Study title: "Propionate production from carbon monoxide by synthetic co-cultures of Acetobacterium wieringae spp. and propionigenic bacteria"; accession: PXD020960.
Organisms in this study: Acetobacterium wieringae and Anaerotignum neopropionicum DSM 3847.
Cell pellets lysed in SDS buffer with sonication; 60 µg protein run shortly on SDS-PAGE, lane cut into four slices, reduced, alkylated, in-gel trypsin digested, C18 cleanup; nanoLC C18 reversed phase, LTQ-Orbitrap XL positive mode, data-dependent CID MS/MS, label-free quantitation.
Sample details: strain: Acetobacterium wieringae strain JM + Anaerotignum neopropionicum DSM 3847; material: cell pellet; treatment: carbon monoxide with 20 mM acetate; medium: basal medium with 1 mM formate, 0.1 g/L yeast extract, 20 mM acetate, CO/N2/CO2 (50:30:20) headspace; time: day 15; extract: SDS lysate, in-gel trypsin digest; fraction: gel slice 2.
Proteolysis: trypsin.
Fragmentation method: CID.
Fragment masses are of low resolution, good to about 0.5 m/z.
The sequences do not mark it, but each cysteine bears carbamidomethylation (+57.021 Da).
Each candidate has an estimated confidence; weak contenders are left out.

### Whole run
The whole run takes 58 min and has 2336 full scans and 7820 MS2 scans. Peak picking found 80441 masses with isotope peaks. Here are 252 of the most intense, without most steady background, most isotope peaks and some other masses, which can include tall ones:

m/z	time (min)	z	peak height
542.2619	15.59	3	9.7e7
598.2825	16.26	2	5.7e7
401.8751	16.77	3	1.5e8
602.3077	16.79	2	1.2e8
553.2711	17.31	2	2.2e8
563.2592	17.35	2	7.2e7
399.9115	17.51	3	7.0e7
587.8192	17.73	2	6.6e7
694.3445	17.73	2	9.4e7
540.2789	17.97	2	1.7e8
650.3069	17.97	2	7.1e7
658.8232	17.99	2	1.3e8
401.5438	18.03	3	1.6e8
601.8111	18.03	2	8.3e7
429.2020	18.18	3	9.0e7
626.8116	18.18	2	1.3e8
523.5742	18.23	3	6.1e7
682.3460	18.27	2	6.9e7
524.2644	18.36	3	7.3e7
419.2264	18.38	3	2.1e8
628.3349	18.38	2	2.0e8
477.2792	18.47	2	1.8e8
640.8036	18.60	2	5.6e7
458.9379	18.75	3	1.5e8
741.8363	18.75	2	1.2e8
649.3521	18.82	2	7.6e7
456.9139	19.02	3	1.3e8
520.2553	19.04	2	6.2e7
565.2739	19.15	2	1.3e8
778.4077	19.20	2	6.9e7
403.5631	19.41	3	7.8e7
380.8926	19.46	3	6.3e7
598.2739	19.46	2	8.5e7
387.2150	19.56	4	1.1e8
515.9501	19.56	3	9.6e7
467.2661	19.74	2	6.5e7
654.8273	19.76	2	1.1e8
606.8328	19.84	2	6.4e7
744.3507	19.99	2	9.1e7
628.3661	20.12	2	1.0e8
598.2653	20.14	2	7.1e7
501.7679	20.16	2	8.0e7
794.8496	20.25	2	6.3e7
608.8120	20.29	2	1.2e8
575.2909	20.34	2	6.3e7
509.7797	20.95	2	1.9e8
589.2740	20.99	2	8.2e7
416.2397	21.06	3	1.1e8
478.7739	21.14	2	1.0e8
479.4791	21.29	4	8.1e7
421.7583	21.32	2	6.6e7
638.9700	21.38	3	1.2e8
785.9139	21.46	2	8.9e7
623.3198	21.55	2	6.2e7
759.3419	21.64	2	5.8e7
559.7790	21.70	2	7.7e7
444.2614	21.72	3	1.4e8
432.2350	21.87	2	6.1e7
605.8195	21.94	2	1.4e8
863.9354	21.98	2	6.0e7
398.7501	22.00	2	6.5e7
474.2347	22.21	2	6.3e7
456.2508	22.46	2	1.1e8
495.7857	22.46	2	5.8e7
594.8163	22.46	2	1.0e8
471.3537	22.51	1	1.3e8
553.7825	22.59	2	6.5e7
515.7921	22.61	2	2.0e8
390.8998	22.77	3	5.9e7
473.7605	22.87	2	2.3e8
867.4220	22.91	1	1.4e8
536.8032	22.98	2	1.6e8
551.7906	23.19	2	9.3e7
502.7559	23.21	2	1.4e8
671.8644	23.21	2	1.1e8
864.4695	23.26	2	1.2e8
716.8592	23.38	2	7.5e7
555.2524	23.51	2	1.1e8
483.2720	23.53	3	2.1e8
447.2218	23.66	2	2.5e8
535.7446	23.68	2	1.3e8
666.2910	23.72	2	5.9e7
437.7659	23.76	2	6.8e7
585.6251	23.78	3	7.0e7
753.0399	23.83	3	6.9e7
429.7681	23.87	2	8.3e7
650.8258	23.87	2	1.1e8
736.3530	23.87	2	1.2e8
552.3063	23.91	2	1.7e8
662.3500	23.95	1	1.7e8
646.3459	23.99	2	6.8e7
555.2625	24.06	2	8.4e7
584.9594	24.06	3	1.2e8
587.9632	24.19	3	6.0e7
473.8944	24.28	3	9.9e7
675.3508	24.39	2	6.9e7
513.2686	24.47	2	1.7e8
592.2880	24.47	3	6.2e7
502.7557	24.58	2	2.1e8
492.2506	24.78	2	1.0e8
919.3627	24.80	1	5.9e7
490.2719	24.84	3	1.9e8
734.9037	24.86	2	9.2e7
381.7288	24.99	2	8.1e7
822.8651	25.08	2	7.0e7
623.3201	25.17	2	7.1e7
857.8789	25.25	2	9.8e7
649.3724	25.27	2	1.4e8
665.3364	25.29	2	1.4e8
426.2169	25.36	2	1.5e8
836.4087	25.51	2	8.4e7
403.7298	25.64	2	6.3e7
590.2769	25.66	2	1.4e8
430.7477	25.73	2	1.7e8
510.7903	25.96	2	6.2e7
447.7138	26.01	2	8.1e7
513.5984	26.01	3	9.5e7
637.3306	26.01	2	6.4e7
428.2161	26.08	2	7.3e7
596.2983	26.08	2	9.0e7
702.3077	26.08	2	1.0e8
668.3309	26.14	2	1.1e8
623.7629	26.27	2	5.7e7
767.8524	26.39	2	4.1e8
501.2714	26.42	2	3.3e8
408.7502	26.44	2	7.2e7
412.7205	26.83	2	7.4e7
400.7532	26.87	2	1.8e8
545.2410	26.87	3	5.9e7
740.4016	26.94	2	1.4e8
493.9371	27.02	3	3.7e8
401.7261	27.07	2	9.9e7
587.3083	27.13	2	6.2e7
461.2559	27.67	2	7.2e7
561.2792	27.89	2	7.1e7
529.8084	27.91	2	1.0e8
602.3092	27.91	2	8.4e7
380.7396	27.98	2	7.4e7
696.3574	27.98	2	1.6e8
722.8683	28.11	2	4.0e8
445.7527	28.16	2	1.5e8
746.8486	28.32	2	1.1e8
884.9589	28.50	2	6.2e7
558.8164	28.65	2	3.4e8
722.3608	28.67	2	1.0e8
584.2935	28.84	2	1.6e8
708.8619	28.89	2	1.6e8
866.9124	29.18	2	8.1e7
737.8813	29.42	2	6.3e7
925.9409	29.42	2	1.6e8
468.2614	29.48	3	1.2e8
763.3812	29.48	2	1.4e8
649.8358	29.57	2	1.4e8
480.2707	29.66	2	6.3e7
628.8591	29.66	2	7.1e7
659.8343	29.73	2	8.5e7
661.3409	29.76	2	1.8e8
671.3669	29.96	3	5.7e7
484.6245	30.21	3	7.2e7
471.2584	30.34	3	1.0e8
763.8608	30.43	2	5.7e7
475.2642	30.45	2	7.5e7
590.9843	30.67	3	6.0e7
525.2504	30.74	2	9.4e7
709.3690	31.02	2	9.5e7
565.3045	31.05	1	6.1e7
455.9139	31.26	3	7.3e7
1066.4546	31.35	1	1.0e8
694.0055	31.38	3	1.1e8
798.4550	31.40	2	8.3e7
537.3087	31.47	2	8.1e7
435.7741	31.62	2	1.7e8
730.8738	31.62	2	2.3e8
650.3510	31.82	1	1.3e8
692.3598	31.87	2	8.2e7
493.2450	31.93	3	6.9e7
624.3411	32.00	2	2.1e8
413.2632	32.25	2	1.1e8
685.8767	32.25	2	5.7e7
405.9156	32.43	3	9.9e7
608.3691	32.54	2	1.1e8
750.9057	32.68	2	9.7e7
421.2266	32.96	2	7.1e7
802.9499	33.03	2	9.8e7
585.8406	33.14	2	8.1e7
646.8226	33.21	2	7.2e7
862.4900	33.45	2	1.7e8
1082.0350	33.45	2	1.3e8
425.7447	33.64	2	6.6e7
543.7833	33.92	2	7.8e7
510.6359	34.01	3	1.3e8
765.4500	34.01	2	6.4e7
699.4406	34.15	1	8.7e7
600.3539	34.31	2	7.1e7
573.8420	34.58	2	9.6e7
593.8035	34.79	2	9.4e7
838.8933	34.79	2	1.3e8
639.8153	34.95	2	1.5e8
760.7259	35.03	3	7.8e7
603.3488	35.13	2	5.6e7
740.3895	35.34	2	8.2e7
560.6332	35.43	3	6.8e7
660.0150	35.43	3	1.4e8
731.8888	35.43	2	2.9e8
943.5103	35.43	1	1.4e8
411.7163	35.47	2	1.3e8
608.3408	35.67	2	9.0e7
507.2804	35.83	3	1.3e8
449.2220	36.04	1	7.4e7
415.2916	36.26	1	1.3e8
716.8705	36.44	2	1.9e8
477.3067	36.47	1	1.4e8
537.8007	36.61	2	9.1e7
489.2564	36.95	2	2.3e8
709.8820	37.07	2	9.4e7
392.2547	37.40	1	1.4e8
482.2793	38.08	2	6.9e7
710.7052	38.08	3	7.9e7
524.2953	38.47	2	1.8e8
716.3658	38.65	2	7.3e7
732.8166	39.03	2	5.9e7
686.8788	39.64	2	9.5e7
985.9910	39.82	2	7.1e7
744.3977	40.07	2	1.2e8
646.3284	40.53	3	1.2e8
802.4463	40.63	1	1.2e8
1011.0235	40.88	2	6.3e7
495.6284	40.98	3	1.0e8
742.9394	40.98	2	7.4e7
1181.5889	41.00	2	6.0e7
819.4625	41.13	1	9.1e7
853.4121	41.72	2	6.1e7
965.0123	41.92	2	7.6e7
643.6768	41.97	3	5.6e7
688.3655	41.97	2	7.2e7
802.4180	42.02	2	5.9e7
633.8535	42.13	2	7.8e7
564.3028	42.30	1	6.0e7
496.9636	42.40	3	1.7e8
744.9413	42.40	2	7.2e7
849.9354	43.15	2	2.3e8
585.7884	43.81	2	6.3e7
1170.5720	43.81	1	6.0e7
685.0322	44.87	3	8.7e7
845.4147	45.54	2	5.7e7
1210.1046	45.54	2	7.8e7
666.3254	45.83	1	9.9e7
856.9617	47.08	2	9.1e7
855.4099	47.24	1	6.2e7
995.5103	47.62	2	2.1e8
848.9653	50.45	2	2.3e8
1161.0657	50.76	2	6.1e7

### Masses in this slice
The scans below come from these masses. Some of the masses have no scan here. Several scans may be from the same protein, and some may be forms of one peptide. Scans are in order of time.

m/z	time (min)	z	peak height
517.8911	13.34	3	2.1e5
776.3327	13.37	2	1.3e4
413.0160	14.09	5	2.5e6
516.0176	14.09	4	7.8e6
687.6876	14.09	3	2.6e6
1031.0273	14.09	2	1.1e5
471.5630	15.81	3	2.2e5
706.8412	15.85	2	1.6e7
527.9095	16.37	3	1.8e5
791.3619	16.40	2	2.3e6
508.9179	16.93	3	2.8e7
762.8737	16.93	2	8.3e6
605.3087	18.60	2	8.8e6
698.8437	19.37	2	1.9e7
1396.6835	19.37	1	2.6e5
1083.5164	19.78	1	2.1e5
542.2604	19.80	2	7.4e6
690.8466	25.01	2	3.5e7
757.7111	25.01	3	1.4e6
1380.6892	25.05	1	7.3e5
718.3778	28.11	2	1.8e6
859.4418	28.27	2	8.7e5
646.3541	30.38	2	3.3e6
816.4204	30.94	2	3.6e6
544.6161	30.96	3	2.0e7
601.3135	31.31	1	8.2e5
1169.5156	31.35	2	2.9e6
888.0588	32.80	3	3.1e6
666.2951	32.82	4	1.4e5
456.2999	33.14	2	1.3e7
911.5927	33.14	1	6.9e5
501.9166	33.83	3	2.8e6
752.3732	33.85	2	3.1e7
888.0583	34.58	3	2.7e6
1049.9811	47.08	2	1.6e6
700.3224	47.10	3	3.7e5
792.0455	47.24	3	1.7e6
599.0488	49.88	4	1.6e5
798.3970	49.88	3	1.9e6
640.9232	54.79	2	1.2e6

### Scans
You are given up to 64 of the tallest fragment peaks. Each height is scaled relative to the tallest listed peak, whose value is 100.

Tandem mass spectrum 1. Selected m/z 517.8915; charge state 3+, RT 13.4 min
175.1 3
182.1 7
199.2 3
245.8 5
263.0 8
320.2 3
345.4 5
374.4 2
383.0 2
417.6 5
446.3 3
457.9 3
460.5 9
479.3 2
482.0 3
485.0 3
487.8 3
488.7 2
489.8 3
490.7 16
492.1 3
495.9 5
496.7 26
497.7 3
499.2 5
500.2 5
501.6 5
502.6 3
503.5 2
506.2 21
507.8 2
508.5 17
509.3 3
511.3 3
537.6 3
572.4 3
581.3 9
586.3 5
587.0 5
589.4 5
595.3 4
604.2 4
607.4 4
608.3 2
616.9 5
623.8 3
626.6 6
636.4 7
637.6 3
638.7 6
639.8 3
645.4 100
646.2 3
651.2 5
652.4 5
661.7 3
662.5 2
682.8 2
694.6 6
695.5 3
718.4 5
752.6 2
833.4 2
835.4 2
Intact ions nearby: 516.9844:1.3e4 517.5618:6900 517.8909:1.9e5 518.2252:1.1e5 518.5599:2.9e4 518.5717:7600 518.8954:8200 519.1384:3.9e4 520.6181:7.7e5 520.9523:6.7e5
What each peak is: {"345.4": "y3 +GIR", "460.5": "y4 +D", "589.4": "y5 +E", "718.4": "y6 +E", "833.4": "y7 +D", "581.3": "y10^2 +EKA", "645.4": "y12^2 +GA", "263.0": "b2 +DM[Oxidation]", "320.2": "b3 +G"}
Top hit: DM[Oxidation]GAEKADEEDGIR
Confidence: 0.99
From: Dihydroxyacetone kinase subunit DhaK (dhaK, A0A5D0WI51, Acetobacterium wieringae)

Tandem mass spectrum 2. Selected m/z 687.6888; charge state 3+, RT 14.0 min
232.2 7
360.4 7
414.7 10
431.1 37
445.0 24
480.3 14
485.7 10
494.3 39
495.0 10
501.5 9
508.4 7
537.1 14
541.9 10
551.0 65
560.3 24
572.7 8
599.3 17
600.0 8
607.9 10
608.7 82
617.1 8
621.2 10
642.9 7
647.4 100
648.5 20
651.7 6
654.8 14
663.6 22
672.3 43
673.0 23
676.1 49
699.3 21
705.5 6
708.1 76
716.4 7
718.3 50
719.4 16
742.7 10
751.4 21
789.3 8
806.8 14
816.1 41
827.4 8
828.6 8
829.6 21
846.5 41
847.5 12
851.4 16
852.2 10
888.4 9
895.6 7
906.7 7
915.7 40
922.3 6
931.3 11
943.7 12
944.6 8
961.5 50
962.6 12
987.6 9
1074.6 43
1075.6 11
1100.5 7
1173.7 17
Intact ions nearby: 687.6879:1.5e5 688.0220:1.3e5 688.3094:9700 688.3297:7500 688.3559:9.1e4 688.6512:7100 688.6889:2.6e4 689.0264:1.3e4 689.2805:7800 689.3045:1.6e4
What each peak is: {"232.2": "y2 +GR", "360.4": "y3 +Q", "431.1": "y4 +A", "560.3": "y5 +E", "647.4": "y6 +S", "718.3": "y7 +A", "846.5": "y8 +Q", "961.5": "y9 +D", "1074.6": "y10 +L", "1173.7": "y11 +V", "705.5": "y13^2 +HV", "827.4": "y15^2 +KD", "895.6": "y16^2 +H", "931.3": "y17^2 +A", "621.2": "y17^3", "654.8": "y18^3 +T", "789.3": "b7", "888.4": "b8 +V", "445.0": "b8^2", "987.6": "b9 +V", "494.3": "b9^2", "1100.5": "b10 +L", "551.0": "b10^2", "608.7": "b11^2 +D", "672.3": "b12^2 +Q", "708.1": "b13^2 +A", "751.4": "b14^2 +S", "501.5": "b14^3", "816.1": "b15^2 +E", "851.4": "b16^2 +A", "915.7": "b17^2 +Q", "541.9": "b10-H2O^2", "663.6": "b12-H2O^2", "742.7": "b14-H2O^2", "906.7": "b17-H2O^2", "648.5": "y6 iso1", "719.4": "y7 iso1", "847.5": "y8 iso1", "962.6": "y9 iso1", "1075.6": "y10 iso1"}
Top hit: VTAHKDHVVLDQASEAQGR
Confidence: 0.99
From: Dihydroxyacetone kinase subunit DhaK (dhaK, A0A5D0WI51, Acetobacterium wieringae)

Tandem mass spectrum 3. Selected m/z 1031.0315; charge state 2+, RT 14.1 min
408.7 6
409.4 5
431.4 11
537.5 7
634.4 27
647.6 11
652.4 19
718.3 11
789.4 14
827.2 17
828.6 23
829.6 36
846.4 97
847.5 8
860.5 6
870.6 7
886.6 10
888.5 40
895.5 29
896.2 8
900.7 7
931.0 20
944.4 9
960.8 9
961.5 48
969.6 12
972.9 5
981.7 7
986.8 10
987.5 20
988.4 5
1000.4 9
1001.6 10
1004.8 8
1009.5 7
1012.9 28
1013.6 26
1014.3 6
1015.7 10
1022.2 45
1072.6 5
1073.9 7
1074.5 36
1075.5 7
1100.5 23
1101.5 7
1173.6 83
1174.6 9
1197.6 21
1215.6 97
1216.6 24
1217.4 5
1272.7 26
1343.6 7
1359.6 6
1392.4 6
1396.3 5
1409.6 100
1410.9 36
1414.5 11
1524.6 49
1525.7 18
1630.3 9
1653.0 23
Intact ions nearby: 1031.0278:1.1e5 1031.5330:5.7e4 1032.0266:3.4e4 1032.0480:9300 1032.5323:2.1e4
The same neutral mass as scan 2, at another charge and at about the same time. The peaks in common include scan 2's y7, y8, y9, y10, y11, y15^2, y16^2 and y17^2.
What each peak is: {"431.4": "y4", "718.3": "y7 +ASE", "846.4": "y8 +Q", "961.5": "y9 +D", "1074.5": "y10 +L", "1173.6": "y11 +V", "1272.7": "y12 +V", "1409.6": "y13 +H", "1524.6": "y14 +D", "1653.0": "y15 +K", "827.2": "y15^2", "895.5": "y16^2 +H", "931.0": "y17^2 +A", "981.7": "y18^2 +T", "409.4": "b4", "652.4": "b6 +KD", "789.4": "b7 +H", "888.5": "b8 +V", "987.5": "b9 +V", "1100.5": "b10 +L", "1215.6": "b11 +D", "1343.6": "b12 +Q", "1414.5": "b13 +A", "886.6": "y16-H2O^2", "634.4": "b6-H2O", "870.6": "b8-H2O", "969.6": "b9-H2O", "1197.6": "b11-H2O", "860.5": "a8", "1072.6": "a10", "944.4": "y9-NH3 or b18^2", "1022.2": "precursor-H2O^2", "847.5": "y8 iso1", "988.4": "b9 iso1", "1075.5": "y10 iso1", "1101.5": "b10 iso1", "1174.6": "y11 iso1", "1216.6": "b11 iso1", "1525.7": "y14 iso1"}
Top hit: VTAHKDHVVLDQASEAQGR
Confidence: 0.99
From: Dihydroxyacetone kinase subunit DhaK (dhaK, A0A5D0WI51, Acetobacterium wieringae)

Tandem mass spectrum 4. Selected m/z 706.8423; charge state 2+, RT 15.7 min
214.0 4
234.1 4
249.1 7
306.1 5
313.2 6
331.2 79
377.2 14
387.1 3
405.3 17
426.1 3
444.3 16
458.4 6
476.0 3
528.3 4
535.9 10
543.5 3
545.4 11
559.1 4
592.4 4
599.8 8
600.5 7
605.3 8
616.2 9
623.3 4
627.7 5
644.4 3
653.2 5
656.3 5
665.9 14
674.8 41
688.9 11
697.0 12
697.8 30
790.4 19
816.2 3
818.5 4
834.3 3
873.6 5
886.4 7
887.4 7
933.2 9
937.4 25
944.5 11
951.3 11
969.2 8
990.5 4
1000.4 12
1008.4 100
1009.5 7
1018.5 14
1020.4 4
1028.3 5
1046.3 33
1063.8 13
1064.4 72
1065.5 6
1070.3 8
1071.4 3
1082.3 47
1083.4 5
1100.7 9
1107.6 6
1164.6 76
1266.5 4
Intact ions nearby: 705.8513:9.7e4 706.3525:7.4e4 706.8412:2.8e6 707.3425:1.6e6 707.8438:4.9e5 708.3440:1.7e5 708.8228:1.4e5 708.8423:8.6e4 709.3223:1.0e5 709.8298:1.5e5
What each peak is: {"234.1": "y2 +SK", "331.2": "y3 +P", "444.3": "y4 +L", "545.4": "y5 +T", "616.2": "y6 +A", "790.4": "y8 +SS", "937.4": "y9 +M[Oxidation]", "1008.4": "y10 +A", "1107.6": "y11 +V", "1164.6": "y12 +G", "656.3": "y13^2 +M[Oxidation]", "249.1": "b2 +TM[Oxidation]", "306.1": "b3 +G", "405.3": "b4 +V", "476.0": "b5 +A", "623.3": "b6 +M[Oxidation]", "969.2": "b10", "1082.3": "b11 +L", "1266.5": "b13 +PS", "313.2": "y3-H2O", "528.3": "y5-NH3", "990.5": "y10-H2O", "387.1": "b4-H2O", "605.3": "b6-H2O", "951.3": "b10-H2O", "1064.4": "b11-H2O", "377.2": "a4", "697.8": "precursor-H2O^2", "1009.5": "y10 iso1", "1065.5": "b11-H2O iso1", "1083.4": "b11 iso1"}
Top hit: TM[Oxidation]GVAM[Oxidation]SSATLPSK
Confidence: 0.99
From: Dihydroxyacetone kinase subunit DhaK (dhaK, A0A5D0WI51, Acetobacterium wieringae)

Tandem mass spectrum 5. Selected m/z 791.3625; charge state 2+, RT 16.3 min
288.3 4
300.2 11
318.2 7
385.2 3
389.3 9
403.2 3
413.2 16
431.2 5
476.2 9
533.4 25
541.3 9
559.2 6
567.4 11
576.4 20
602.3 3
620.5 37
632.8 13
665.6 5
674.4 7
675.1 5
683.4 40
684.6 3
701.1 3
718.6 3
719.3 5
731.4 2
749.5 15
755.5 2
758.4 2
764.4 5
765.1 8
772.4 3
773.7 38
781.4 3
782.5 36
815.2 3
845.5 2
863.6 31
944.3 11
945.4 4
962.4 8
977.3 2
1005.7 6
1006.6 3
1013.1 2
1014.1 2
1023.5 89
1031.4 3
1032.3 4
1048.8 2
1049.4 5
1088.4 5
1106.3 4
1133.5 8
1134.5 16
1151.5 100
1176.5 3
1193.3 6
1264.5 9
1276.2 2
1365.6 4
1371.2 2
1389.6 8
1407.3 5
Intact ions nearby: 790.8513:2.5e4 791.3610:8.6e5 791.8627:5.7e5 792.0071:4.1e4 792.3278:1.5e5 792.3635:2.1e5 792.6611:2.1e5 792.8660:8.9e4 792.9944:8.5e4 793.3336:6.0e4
What each peak is: {"288.3": "y2 +LR", "389.3": "y3 +T", "476.2": "y4 +S", "533.4": "y5 +G", "620.5": "y6 +S", "749.5": "y7 +E", "863.6": "y8 +N", "1023.5": "y9 +C", "1151.5": "y10 +Q", "576.4": "y10^2", "1264.5": "y11 +I", "632.8": "y11^2", "1365.6": "y12 +T", "683.4": "y12^2", "318.2": "b3 +SET", "431.2": "b4 +I", "559.2": "b5 +Q", "719.3": "b6 +C", "962.4": "b8 +NE", "1049.4": "b9 +S", "1106.3": "b10 +G", "602.3": "y6-H2O", "731.4": "y7-H2O", "845.5": "y8-H2O", "1133.5": "y10-H2O", "1134.5": "y10-NH3", "567.4": "y10-H2O^2", "300.2": "b3-H2O", "413.2": "b4-H2O", "541.3": "b5-H2O", "815.2": "b7-H2O", "944.3": "b8-H2O", "1031.4": "b9-H2O", "1032.3": "b9-NH3", "1088.4": "b10-H2O", "1176.5": "b11-NH3", "1389.6": "b13-H2O", "403.2": "a4", "782.5": "precursor-H2O^2"}
Top hit: SETIQCNESGSTLR
Confidence: 0.99
From: 3-phosphoshikimate 1-carboxyvinyltransferase (aroA, A0A5D0WP72, Acetobacterium wieringae)

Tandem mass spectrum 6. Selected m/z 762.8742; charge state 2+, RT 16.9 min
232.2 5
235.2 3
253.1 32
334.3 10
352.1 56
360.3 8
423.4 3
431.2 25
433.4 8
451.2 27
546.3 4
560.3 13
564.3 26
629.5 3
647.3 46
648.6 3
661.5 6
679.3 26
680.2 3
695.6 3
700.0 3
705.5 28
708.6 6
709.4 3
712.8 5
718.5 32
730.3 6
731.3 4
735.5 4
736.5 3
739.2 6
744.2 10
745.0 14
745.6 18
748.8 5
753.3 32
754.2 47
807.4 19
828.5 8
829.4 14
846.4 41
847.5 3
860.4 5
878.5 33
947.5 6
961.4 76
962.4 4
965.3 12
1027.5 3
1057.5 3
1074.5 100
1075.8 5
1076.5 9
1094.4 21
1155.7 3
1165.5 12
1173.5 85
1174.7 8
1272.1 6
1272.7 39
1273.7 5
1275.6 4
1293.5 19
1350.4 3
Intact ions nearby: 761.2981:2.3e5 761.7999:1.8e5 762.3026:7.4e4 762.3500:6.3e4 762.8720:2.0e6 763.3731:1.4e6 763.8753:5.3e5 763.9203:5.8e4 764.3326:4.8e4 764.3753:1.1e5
Relative to scan 2, this peptide measures about 536.31 Da lighter. The peaks in common include scan 2's y5, y6, y7, y8, y9, y10, y11 and y13^2. Moved by the same mass: scan 2's b7 to 253.1 (b2 here), b8 to 352.1 (b3 here), b9 to 451.2 (b4 here), b10 to 564.3 (b5 here).
What each peak is: {"232.2": "y2 +GR", "360.3": "y3 +Q", "431.2": "y4 +A", "560.3": "y5 +E", "647.3": "y6 +S", "718.5": "y7 +A", "846.4": "y8 +Q", "961.4": "y9 +D", "1074.5": "y10 +L", "1173.5": "y11 +V", "1272.7": "y12 +V", "705.5": "y13^2 +H", "253.1": "b2 +DH", "352.1": "b3 +V", "451.2": "b4 +V", "564.3": "b5 +L", "679.3": "b6 +D", "807.4": "b7 +Q", "878.5": "b8 +A", "965.3": "b9 +S", "1094.4": "b10 +E", "1165.5": "b11 +A", "1293.5": "b12 +Q", "828.5": "y8-H2O", "829.4": "y8-NH3", "1057.5": "y10-NH3", "1155.7": "y11-H2O", "235.2": "b2-H2O", "546.3": "b5-H2O", "661.5": "b6-H2O", "860.4": "b8-H2O", "947.5": "b9-H2O", "1076.5": "b10-H2O", "1275.6": "b12-H2O", "423.4": "a4", "754.2": "precursor-H2O^2", "680.2": "b6 iso1", "847.5": "y8 iso1", "962.4": "y9 iso1", "1174.7": "y11 iso1", "1273.7": "y12 iso1"}
Top hit: DHVVLDQASEAQGR
Confidence: 0.99
From: Dihydroxyacetone kinase subunit DhaK (dhaK, A0A5D0WI51, Acetobacterium wieringae)

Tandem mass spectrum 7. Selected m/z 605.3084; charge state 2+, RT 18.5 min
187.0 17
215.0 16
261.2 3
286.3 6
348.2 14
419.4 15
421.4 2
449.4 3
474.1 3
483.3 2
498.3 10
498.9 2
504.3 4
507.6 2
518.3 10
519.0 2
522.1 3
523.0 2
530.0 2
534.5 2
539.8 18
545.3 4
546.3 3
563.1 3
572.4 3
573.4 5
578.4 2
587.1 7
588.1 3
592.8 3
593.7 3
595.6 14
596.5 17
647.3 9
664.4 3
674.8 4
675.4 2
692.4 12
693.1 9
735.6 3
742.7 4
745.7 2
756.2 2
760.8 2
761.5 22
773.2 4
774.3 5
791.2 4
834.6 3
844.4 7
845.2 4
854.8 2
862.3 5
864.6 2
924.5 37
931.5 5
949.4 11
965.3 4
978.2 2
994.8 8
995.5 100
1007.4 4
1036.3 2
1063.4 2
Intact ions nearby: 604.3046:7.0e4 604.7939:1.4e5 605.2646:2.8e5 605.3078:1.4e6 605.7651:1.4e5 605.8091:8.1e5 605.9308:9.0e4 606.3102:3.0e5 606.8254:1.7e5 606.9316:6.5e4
What each peak is: {"261.2": "y2 +NK", "348.2": "y3 +S", "419.4": "y4 +A", "518.3": "y5 +V", "647.3": "y6 +E", "761.5": "y7 +N", "924.5": "y8 +Y", "995.5": "y9 +A", "498.3": "y9^2", "215.0": "b2 +TL", "286.3": "b3 +A", "449.4": "b4 +Y", "692.4": "b6 +NE", "791.2": "b7 +V", "862.3": "b8 +A", "949.4": "b9 +S", "1063.4": "b10 +N", "545.3": "b5-H2O", "675.4": "b6-NH3", "774.3": "b7-NH3", "844.4": "b8-H2O", "931.5": "b9-H2O", "187.0": "a2", "664.4": "a6", "596.5": "precursor-H2O^2", "845.2": "b8-H2O iso1"}
Top hit: TLAYNEVASNK
Confidence: 0.99
From: Argininosuccinate synthase (argG_2, A0A136WIL8, Anaerotignum neopropionicum)

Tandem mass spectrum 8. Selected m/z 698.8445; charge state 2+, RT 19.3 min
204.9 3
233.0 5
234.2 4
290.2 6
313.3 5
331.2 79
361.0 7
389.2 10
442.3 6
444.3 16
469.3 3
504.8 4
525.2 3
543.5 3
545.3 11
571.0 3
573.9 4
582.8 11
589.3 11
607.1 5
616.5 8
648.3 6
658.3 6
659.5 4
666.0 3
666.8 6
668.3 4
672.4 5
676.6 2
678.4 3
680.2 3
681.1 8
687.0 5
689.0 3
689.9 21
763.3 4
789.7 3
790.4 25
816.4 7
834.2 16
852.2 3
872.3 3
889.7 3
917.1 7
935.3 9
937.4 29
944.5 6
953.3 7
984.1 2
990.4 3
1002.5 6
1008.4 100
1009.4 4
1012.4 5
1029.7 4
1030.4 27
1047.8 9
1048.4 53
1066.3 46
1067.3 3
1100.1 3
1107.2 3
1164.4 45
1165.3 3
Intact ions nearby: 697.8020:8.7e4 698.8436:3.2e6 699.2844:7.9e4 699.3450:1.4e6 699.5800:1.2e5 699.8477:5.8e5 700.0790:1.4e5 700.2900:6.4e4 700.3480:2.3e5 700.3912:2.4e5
Against scan 4, the neutral mass is about 16.00 Da lighter. Recurring here: scan 4's y3, y4, y5, y6, y8, y9, y10 and y12. Shifted by that mass: scan 4's b2 to 233.0, b3 to 290.2, b4 to 389.2, b6 to 607.1, b10 to 953.3.
What each peak is: {"331.2": "y3 +PSK", "444.3": "y4 +L", "545.3": "y5 +T", "616.5": "y6 +A", "790.4": "y8 +SS", "937.4": "y9 +M[Oxidation]", "469.3": "y9^2", "1008.4": "y10 +A", "504.8": "y10^2", "1164.4": "y12 +GV", "582.8": "y12^2", "648.3": "y13^2 +M", "233.0": "b2 +TM", "290.2": "b3 +G", "389.2": "b4 +V", "607.1": "b6 +AM[Oxidation]", "852.2": "b9 +SSA", "953.3": "b10 +T", "1066.3": "b11 +L", "990.4": "y10-H2O", "442.3": "b5-H2O", "589.3": "b6-H2O", "763.3": "b8-H2O", "834.2": "b9-H2O", "935.3": "b10-H2O", "1048.4": "b11-H2O", "204.9": "a2", "361.0": "a4", "689.9": "precursor-H2O^2", "1009.4": "y10 iso1", "1067.3": "b11 iso1", "1165.3": "y12 iso1"}
Top hit: TMGVAM[Oxidation]SSATLPSK
Confidence: 0.99
From: Dihydroxyacetone kinase subunit DhaK (dhaK, A0A5D0WI51, Acetobacterium wieringae)

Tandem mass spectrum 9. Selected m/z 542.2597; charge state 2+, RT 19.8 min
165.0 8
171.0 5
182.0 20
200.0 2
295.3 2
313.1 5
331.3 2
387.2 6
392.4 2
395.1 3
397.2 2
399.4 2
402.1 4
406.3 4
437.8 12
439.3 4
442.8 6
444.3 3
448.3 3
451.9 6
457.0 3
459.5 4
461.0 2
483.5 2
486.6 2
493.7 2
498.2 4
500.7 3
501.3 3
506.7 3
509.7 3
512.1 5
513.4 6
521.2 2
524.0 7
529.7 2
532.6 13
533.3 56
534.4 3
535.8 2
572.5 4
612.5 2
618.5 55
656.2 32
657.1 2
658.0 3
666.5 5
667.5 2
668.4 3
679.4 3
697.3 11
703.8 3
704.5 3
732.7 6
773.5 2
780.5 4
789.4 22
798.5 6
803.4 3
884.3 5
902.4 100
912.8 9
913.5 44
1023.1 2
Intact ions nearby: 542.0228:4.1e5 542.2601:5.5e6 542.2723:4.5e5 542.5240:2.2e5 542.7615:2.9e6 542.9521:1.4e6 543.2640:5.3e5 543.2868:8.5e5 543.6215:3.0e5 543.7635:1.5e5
What each peak is: {"182.0": "y1 +Y", "295.3": "y2 +I", "512.1": "y4 +GC", "697.3": "y6 +GK", "798.5": "y7 +T", "913.5": "y8 +D", "171.0": "b2 +AV", "387.2": "b4 +DT", "444.3": "b5 +G", "789.4": "b8 +KGC", "902.4": "b9 +I", "165.0": "y1-NH3", "884.3": "b9-H2O", "533.3": "precursor-H2O^2"}
Top hit: AVDTGKGCIY
Confidence: 0.99
From: Dihydroxyacetone kinase subunit DhaK (dhaK, A0A5D0WI51, Acetobacterium wieringae)

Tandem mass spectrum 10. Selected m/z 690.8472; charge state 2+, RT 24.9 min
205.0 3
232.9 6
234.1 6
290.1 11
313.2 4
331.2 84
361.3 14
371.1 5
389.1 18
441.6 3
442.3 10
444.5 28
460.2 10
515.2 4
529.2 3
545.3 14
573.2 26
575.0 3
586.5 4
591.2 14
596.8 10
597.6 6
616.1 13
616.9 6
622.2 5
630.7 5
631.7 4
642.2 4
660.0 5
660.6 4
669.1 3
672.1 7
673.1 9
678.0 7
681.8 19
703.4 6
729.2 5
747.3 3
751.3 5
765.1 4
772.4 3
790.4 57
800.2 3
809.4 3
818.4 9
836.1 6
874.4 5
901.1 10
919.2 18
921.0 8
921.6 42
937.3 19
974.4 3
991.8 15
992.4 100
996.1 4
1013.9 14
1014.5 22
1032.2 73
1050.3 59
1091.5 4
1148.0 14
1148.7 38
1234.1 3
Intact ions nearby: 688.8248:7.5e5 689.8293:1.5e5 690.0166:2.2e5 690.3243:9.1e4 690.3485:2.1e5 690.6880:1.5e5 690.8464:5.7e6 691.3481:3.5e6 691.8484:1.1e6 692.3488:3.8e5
Compared with scan 8, this peptide measures about 15.99 Da lighter. The peaks in common include that scan's b2, b3, b4, y3, y4, y5, y6 and y8. Moved by the same mass: scan 8's b6 to 591.2, b9 to 836.1, b10 to 937.3, b11 to 1050.3, y9 to 921.6.
What each peak is: {"331.2": "y3 +PSK", "444.5": "y4 +L", "545.3": "y5 +T", "616.1": "y6 +A", "703.4": "y7 +S", "790.4": "y8 +S", "921.6": "y9 +M", "992.4": "y10 +A", "1091.5": "y11 +V", "1148.7": "y12 +G", "575.0": "y12^2", "232.9": "b2 +TM", "290.1": "b3 +G", "389.1": "b4 +V", "460.2": "b5 +A", "591.2": "b6 +M", "765.1": "b8 +SS", "836.1": "b9 +A", "937.3": "b10 +T", "1050.3": "b11 +L", "313.2": "y3-H2O", "772.4": "y8-H2O", "974.4": "y10-H2O", "371.1": "b4-H2O", "442.3": "b5-H2O", "573.2": "b6-H2O", "747.3": "b8-H2O", "818.4": "b9-H2O", "919.2": "b10-H2O", "205.0": "a2", "361.3": "a4", "681.8": "precursor-H2O^2"}
Top hit: TMGVAMSSATLPSK
Confidence: 0.99
From: Dihydroxyacetone kinase subunit DhaK (dhaK, A0A5D0WI51, Acetobacterium wieringae)

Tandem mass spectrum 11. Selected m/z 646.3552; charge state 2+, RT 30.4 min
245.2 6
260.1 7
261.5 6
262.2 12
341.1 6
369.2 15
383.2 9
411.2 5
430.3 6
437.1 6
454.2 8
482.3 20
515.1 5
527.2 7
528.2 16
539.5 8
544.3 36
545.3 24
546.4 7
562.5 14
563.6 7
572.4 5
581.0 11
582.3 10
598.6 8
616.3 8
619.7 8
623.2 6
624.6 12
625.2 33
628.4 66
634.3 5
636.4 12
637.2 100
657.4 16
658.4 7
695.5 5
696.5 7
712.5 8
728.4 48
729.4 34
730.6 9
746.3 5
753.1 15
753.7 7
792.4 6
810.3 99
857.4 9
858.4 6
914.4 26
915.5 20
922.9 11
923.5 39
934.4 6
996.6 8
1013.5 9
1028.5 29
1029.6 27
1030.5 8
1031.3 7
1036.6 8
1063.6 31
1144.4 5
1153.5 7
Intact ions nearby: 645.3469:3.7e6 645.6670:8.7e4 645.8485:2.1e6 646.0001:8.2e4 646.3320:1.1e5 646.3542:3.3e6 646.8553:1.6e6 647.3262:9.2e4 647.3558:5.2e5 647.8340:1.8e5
What each peak is: {"696.5": "y7", "753.1": "y8 +G", "810.3": "y9 +G", "923.5": "y10 +I", "1036.6": "y11 +I", "369.2": "b4", "482.3": "b5 +I", "539.5": "b6 +G", "934.4": "b11", "1063.6": "b12 +E", "581.0": "b13^2 +P", "792.4": "y9-H2O", "454.2": "a5", "712.5": "a9", "637.2": "precursor-H2O^2"}
Top hit: VGVIIGGGSGHEPL
Confidence: 0.99
From: Dihydroxyacetone kinase subunit DhaK (dhaK, A0A5D0WI51, Acetobacterium wieringae)

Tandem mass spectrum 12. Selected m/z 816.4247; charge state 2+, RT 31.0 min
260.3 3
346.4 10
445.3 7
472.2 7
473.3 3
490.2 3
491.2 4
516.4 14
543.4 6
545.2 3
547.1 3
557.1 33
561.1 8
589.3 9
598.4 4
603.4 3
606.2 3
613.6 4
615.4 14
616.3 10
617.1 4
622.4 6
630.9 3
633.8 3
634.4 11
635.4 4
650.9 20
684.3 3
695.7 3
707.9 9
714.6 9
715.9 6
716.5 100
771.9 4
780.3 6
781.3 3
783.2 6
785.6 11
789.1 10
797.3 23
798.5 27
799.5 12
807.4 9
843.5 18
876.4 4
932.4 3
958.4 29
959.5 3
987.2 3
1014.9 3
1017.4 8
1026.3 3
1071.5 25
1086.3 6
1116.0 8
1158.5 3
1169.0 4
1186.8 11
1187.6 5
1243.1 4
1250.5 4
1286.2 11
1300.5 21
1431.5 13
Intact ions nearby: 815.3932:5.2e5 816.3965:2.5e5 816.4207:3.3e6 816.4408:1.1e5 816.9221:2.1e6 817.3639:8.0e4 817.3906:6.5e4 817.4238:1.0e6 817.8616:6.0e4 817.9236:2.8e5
What each peak is: {"346.4": "y3 +AKK", "445.3": "y4 +V", "516.4": "y5 +A", "615.4": "y6 +V", "714.6": "y7 +V", "843.5": "y8 +E", "958.4": "y9 +D", "1071.5": "y10 +L", "1186.8": "y11 +D", "622.4": "y12^2 +G", "1300.5": "y13 +G", "650.9": "y13^2", "1431.5": "y14 +M", "716.5": "y14^2", "561.1": "b6", "789.1": "b8 +LD", "1017.4": "b10 +EV", "598.4": "y6-NH3", "807.4": "precursor-H2O^2", "959.5": "y9 iso1"}
Top hit: AEMGGDLDEVVAVAKK
Confidence: 0.99
From: Dihydroxyacetone kinase subunit DhaK (dhaK, A0A5D0WI51, Acetobacterium wieringae)

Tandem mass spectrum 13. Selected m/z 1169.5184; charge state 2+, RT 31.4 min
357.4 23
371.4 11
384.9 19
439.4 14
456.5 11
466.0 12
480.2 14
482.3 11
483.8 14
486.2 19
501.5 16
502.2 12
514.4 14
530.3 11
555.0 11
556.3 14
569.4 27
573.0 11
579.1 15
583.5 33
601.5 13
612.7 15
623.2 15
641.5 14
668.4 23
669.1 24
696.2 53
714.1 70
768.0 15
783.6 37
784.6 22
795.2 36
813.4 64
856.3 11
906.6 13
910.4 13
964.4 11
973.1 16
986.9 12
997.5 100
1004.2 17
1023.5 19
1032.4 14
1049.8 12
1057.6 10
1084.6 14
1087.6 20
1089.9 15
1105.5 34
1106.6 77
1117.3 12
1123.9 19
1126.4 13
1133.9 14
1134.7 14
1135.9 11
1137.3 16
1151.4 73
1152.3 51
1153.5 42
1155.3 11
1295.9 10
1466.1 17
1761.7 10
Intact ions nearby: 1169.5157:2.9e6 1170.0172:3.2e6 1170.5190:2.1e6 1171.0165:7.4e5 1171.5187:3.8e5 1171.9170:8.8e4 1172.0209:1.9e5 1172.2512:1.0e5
What each peak is: none made
Top hit: unknown

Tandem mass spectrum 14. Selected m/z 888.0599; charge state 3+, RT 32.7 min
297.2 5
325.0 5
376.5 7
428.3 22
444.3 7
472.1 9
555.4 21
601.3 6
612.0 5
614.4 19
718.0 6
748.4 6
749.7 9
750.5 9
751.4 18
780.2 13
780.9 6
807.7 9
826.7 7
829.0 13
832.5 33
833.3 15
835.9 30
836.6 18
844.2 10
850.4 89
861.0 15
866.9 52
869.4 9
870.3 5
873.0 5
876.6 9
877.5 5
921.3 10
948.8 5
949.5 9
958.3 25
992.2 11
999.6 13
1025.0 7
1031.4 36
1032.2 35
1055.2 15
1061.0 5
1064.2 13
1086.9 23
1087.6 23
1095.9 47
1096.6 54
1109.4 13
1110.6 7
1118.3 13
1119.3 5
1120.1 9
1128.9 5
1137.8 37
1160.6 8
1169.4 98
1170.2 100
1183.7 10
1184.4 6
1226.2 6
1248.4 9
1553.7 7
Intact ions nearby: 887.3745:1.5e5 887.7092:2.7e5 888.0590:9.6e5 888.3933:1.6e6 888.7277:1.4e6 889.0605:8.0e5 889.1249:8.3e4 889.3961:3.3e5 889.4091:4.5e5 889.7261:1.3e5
What each peak is: {"428.3": "y4", "614.4": "y6 +GE", "751.4": "y7 +H", "376.5": "y7^2", "921.3": "y9 +GI", "555.4": "y11^2 +GM", "612.0": "y12^2 +I", "749.7": "y14^2 +M[Oxidation]E", "807.7": "y15^2 +D", "835.9": "y16^2 +G", "958.3": "y18^2 +ED", "1095.9": "y20^2 +EM[Oxidation]", "1169.4": "y21^2 +F", "780.2": "y21^3", "1226.2": "y22^2 +I", "850.4": "y23^3 +P", "869.4": "y24^3 +G", "325.0": "b4", "472.1": "b5 +F", "601.3": "b6 +E", "748.4": "b7 +M[Oxidation]", "992.2": "b9 +ED", "1553.7": "b14", "1025.0": "b19^2", "1118.3": "b21^2 +GE", "1160.6": "y21-H2O^2", "297.2": "a4", "444.3": "a5", "1031.4": "y19^2 or b10-H2O"}
Top hit: GGPIFEM[Oxidation]EDGDM[Oxidation]EIGMGIHGEPGVR
Confidence: 0.98
From: Dihydroxyacetone kinase subunit DhaK (dhaK, A0A5D0WI51, Acetobacterium wieringae)

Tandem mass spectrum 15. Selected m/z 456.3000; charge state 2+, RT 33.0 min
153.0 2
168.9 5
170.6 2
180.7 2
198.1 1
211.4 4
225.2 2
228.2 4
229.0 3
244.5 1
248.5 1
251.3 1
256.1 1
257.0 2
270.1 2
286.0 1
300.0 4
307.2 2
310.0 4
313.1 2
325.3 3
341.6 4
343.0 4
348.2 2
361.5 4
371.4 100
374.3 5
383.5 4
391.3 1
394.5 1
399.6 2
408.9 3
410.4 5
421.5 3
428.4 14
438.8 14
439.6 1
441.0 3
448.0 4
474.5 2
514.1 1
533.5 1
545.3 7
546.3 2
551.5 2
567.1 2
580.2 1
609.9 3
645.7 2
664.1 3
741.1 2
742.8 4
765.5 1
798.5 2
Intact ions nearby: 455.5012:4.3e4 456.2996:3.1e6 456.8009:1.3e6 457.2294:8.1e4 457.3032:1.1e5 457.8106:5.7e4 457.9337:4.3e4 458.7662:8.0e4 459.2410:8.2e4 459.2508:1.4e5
What each peak is: {"545.3": "y5", "371.4": "y7^2 +PV", "798.5": "y8 +G", "546.3": "y5 iso1"}
Top hit: LGPVALLTK
Confidence: 0.99
From: Argininosuccinate synthase (argG_2, A0A136WIL8, Anaerotignum neopropionicum)

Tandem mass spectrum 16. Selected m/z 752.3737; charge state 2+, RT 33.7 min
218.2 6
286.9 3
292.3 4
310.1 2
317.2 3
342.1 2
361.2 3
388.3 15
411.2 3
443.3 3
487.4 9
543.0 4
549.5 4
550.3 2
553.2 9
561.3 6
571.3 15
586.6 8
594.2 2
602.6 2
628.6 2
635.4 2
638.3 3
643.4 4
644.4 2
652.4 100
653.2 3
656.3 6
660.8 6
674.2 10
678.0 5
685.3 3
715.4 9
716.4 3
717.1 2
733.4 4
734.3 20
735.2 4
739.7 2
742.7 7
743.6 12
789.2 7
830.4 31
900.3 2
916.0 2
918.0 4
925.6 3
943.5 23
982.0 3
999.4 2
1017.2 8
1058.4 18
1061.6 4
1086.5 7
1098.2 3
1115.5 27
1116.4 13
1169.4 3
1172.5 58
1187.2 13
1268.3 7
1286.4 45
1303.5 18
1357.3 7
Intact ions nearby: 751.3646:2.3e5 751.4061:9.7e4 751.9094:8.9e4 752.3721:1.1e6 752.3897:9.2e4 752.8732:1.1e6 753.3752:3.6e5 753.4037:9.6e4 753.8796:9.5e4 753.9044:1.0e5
Against scan 12, this peptide measures about 128.10 Da lighter. The peaks in common include that scan's b8 and b10. Shifted by that mass: scan 12's y3 to 218.2 (y2 here), y4 to 317.2 (y3 here), y5 to 388.3 (y4 here), y6 to 487.4 (y5 here), y8 to 715.4 (y7 here).
What each peak is: {"218.2": "y2 +AK", "317.2": "y3 +V", "388.3": "y4 +A", "487.4": "y5 +V", "715.4": "y7 +EV", "830.4": "y8 +D", "943.5": "y9 +L", "1058.4": "y10 +D", "1115.5": "y11 +G", "1172.5": "y12 +G", "1303.5": "y13 +M", "652.4": "y13^2", "674.2": "b7", "789.2": "b8 +D", "1017.2": "b10 +EV", "1187.2": "b12 +VA", "1286.4": "b13 +V", "925.6": "y9-H2O", "543.0": "b6-H2O", "656.3": "b7-H2O", "900.3": "b9-H2O", "999.4": "b10-H2O", "1169.4": "b12-H2O", "361.2": "a4", "743.6": "precursor-H2O^2", "716.4": "y7 iso1"}
Top hit: AEMGGDLDEVVAVAK
Confidence: 0.99
From: Dihydroxyacetone kinase subunit DhaK (dhaK, A0A5D0WI51, Acetobacterium wieringae)

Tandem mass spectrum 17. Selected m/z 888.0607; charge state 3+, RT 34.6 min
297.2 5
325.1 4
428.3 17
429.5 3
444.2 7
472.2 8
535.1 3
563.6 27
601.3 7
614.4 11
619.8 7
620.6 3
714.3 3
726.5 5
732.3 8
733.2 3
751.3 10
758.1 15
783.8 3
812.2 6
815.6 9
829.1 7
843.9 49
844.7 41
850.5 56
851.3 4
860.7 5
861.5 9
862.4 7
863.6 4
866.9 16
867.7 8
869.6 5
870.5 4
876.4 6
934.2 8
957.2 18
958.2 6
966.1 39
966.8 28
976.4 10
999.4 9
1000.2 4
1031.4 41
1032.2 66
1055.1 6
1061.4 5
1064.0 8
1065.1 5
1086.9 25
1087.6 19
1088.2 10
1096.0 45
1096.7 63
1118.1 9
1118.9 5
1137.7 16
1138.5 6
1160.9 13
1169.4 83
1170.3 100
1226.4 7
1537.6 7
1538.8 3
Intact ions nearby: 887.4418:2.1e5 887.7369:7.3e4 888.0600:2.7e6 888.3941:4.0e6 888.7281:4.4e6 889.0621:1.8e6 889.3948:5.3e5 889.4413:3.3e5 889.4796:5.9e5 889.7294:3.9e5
Same precursor as scan 14, but 2 min later. A modification may sit on another residue here, which would move the fragments between the two sites. Shared peaks include that scan's b21^2, y4, y6, y7, y20^2, y21^2, y22^2 and y23^3.
What each peak is: {"428.3": "y4", "614.4": "y6 +GE", "751.3": "y7 +H", "619.8": "y12^2", "758.1": "y14^2 +M[Oxidation]E", "815.6": "y15^2 +D", "843.9": "y16^2 +G", "966.1": "y18^2 +ED", "1031.4": "y19^2 +M", "1096.0": "y20^2 +E", "1169.4": "y21^2 +F", "1226.4": "y22^2 +I", "850.5": "y23^3 +P", "325.1": "b4", "472.2": "b5 +F", "601.3": "b6 +E", "732.3": "b7 +M", "861.5": "b8 +E", "976.4": "b9 +D", "1537.6": "b14", "1118.1": "b21^2", "1086.9": "y20-H2O^2", "714.3": "b7-H2O", "1160.9": "y21-H2O^2 or y21-NH3^2", "429.5": "y4 iso1", "733.2": "b7 iso1", "1538.8": "b14 iso1"}
Top hit: GGPIFEMEDGDM[Oxidation]EIGM[Oxidation]GIHGEPGVR
Confidence: 0.99
From: Dihydroxyacetone kinase subunit DhaK (dhaK, A0A5D0WI51, Acetobacterium wieringae)

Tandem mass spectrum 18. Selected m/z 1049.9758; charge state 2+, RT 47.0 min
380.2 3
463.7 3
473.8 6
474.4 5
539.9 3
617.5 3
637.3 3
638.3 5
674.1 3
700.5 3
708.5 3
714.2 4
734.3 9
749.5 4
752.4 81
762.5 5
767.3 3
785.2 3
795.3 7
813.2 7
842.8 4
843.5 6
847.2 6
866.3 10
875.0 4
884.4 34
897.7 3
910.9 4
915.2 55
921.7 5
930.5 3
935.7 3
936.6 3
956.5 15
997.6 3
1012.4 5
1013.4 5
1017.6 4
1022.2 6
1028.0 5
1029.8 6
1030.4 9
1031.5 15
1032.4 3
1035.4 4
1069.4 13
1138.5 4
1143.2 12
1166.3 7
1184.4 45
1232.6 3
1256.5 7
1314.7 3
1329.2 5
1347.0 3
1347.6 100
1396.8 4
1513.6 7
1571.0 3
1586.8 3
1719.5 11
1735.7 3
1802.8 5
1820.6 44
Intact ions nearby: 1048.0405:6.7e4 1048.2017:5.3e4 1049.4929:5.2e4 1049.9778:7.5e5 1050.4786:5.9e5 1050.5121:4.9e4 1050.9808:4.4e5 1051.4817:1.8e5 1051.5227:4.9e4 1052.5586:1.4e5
What each peak is: {"380.2": "y3 +TPY", "752.4": "y6 +PCD", "915.2": "y7 +Y", "1030.4": "y8 +D", "1143.2": "y9 +L", "1256.5": "y10 +L", "1513.6": "y12 +KE", "714.2": "b6", "956.5": "b8 +EL", "1069.4": "b9 +L", "1184.4": "b10 +D", "1347.6": "b11 +Y", "1719.5": "b14 +PCD", "1820.6": "b15 +T", "637.3": "y5-H2O", "734.3": "y6-H2O", "1012.4": "y8-H2O", "1586.8": "b13-H2O", "1802.8": "b15-H2O"}
Top hit: LDDEIKELLDYPCDTPY
Confidence: 0.99
From: Dihydroxyacetone kinase subunit DhaK (dhaK, A0A5D0WI51, Acetobacterium wieringae)

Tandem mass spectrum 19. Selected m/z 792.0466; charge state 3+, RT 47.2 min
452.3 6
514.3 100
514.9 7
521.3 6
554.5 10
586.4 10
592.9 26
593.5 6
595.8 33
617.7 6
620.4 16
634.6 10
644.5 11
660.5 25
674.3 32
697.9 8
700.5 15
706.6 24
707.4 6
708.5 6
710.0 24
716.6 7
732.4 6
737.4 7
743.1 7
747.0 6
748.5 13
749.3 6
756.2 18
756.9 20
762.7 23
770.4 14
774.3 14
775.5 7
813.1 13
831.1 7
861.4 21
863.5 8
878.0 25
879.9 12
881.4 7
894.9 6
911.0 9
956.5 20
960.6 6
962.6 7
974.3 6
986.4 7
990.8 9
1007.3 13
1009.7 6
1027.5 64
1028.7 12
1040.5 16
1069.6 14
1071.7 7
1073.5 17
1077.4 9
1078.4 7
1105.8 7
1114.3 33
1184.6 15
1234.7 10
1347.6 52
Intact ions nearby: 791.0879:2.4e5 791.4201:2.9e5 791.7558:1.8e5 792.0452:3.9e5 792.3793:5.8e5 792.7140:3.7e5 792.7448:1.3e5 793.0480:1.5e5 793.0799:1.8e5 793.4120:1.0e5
Against scan 18, this peptide measures about 275.18 Da heavier. Recurring here: that scan's b8, b9, b10 and b11. Moved by the same mass: that scan's y6 to 1027.5 (y8 here).
What each peak is: {"770.4": "y6", "1027.5": "y8 +PC", "514.3": "y8^2", "595.8": "y9^2 +Y", "710.0": "y11^2 +LD", "831.1": "y13^2 +EL", "894.9": "y14^2 +K", "1073.5": "y17^2 +DEI", "586.4": "b5", "956.5": "b8 +KEL", "1069.6": "b9 +L", "1184.6": "b10 +D", "592.9": "b10^2", "1347.6": "b11 +Y", "674.3": "b11^2", "911.0": "b15^2", "1114.3": "b18^2 +PYF"}
Top hit: LDDEIKELLDYPCDTPYFK
Confidence: 0.99
From: Dihydroxyacetone kinase subunit DhaK (dhaK, A0A5D0WI51, Acetobacterium wieringae)

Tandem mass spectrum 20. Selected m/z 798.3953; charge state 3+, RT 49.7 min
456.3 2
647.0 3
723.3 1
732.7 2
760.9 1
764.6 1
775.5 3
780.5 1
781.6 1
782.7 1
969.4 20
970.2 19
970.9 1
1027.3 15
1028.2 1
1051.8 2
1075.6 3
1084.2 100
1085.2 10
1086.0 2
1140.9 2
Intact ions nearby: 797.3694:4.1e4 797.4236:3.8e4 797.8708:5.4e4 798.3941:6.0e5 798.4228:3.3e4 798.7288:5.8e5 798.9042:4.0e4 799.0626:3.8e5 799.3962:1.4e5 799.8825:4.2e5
What each peak is: {"775.5": "y7", "732.7": "y13^2", "647.0": "y17^3", "1027.3": "y18^2 +D", "1084.2": "y19^2 +N", "1140.9": "y20^2 +I", "969.4": "y17^2 or b17^2"}
Top hit: LINDPYDVVEEM[Oxidation]LAGYVTAHK
Confidence: 0.90
From: Dihydroxyacetone kinase subunit DhaK (dhaK, A0A5D0WI51, Acetobacterium wieringae)

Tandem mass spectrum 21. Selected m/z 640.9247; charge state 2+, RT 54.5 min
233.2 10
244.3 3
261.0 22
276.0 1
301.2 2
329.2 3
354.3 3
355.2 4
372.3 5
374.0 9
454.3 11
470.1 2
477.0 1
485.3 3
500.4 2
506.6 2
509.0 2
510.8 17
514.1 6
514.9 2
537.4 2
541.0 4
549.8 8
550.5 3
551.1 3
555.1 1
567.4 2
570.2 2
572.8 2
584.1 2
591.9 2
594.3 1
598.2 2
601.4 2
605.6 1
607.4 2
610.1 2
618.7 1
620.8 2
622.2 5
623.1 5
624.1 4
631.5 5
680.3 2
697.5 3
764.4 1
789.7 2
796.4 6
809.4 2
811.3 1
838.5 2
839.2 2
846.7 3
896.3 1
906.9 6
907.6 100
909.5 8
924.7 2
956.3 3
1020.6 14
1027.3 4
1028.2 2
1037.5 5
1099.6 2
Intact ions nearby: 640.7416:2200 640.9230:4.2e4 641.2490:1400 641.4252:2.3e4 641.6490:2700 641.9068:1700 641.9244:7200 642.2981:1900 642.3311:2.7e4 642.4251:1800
What each peak is: {"244.3": "y2 +PK", "372.3": "y3 +Q", "485.3": "y4 +L", "598.2": "y5 +L", "697.5": "y6 +V", "907.6": "y8 +PI", "454.3": "y8^2", "1020.6": "y9 +I", "510.8": "y9^2", "261.0": "b2 +FI", "374.0": "b3 +I", "796.4": "b7", "909.5": "b8 +L", "1037.5": "b9 +Q", "355.2": "y3-NH3", "233.2": "a2"}
Top hit: FIIPIVLLQPK
Confidence: 0.99
From: 3-phosphoshikimate 1-carboxyvinyltransferase (aroA, A0A5D0WP72, Acetobacterium wieringae)

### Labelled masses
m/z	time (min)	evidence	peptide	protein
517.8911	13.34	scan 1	DM[Oxidation]GAEKADEEDGIR	dhaK
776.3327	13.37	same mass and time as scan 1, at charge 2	DM[Oxidation]GAEKADEEDGIR	dhaK
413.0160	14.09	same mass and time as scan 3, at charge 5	VTAHKDHVVLDQASEAQGR	dhaK
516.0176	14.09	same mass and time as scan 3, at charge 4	VTAHKDHVVLDQASEAQGR	dhaK
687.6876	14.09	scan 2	VTAHKDHVVLDQASEAQGR	dhaK
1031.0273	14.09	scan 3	VTAHKDHVVLDQASEAQGR	dhaK
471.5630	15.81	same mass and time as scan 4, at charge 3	TM[Oxidation]GVAM[Oxidation]SSATLPSK	dhaK
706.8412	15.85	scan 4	TM[Oxidation]GVAM[Oxidation]SSATLPSK	dhaK
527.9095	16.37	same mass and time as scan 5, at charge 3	SETIQCNESGSTLR	aroA
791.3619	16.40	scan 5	SETIQCNESGSTLR	aroA
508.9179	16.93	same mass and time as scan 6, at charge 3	DHVVLDQASEAQGR	dhaK
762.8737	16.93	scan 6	DHVVLDQASEAQGR	dhaK
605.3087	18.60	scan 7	TLAYNEVASNK	Argininosuccinate synthase (A0A136WIL8)
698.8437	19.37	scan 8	TMGVAM[Oxidation]SSATLPSK	dhaK
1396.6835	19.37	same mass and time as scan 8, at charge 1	TMGVAM[Oxidation]SSATLPSK	dhaK
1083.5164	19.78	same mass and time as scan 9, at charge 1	AVDTGKGCIY	dhaK
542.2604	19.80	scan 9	AVDTGKGCIY	dhaK
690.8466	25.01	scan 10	TMGVAMSSATLPSK	dhaK
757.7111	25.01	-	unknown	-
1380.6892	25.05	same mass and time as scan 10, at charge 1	TMGVAMSSATLPSK	dhaK
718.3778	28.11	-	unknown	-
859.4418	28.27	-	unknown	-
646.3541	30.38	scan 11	VGVIIGGGSGHEPL	dhaK
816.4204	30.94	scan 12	AEMGGDLDEVVAVAKK	dhaK
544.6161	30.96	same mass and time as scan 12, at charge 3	AEMGGDLDEVVAVAKK	dhaK
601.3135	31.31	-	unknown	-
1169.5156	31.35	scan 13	unknown	-
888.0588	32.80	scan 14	GGPIFEM[Oxidation]EDGDM[Oxidation]EIGMGIHGEPGVR	dhaK
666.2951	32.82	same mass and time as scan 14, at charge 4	GGPIFEM[Oxidation]EDGDM[Oxidation]EIGMGIHGEPGVR	dhaK
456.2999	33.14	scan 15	LGPVALLTK	Argininosuccinate synthase (A0A136WIL8)
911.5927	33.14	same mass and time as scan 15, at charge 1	LGPVALLTK	Argininosuccinate synthase (A0A136WIL8)
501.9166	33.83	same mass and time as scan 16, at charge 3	AEMGGDLDEVVAVAK	dhaK
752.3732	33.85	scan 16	AEMGGDLDEVVAVAK	dhaK
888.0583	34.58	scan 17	GGPIFEMEDGDM[Oxidation]EIGM[Oxidation]GIHGEPGVR	dhaK
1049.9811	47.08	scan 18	LDDEIKELLDYPCDTPY	dhaK
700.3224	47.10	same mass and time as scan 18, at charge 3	LDDEIKELLDYPCDTPY	dhaK
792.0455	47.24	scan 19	LDDEIKELLDYPCDTPYFK	dhaK
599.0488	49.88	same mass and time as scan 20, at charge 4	LINDPYDVVEEM[Oxidation]LAGYVTAHK	dhaK
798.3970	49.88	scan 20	LINDPYDVVEEM[Oxidation]LAGYVTAHK	dhaK
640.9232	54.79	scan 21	FIIPIVLLQPK	aroA

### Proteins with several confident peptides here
- Scans 1, 2, 3, 4, 6, 8, 9, 10, 11, 12, 14, 16, 17, 18, 19 and 20: 12 peptides of Dihydroxyacetone kinase subunit DhaK (dhaK, A0A5D0WI51, Acetobacterium wieringae). These scans cover residues 4-38, 51-64, 97-106, 119-132, 168-183, 190-228 and 315-333 of its 335 residues.
- Scans 5 and 21: 2 peptides of 3-phosphoshikimate 1-carboxyvinyltransferase (aroA, A0A5D0WP72, Acetobacterium wieringae). These scans cover residues 87-111 of its 433 residues.
- Scans 7 and 15: 2 peptides of Argininosuccinate synthase (argG_2, A0A136WIL8, Anaerotignum neopropionicum). These scans cover residues 238-246 and 299-309 of its 405 residues.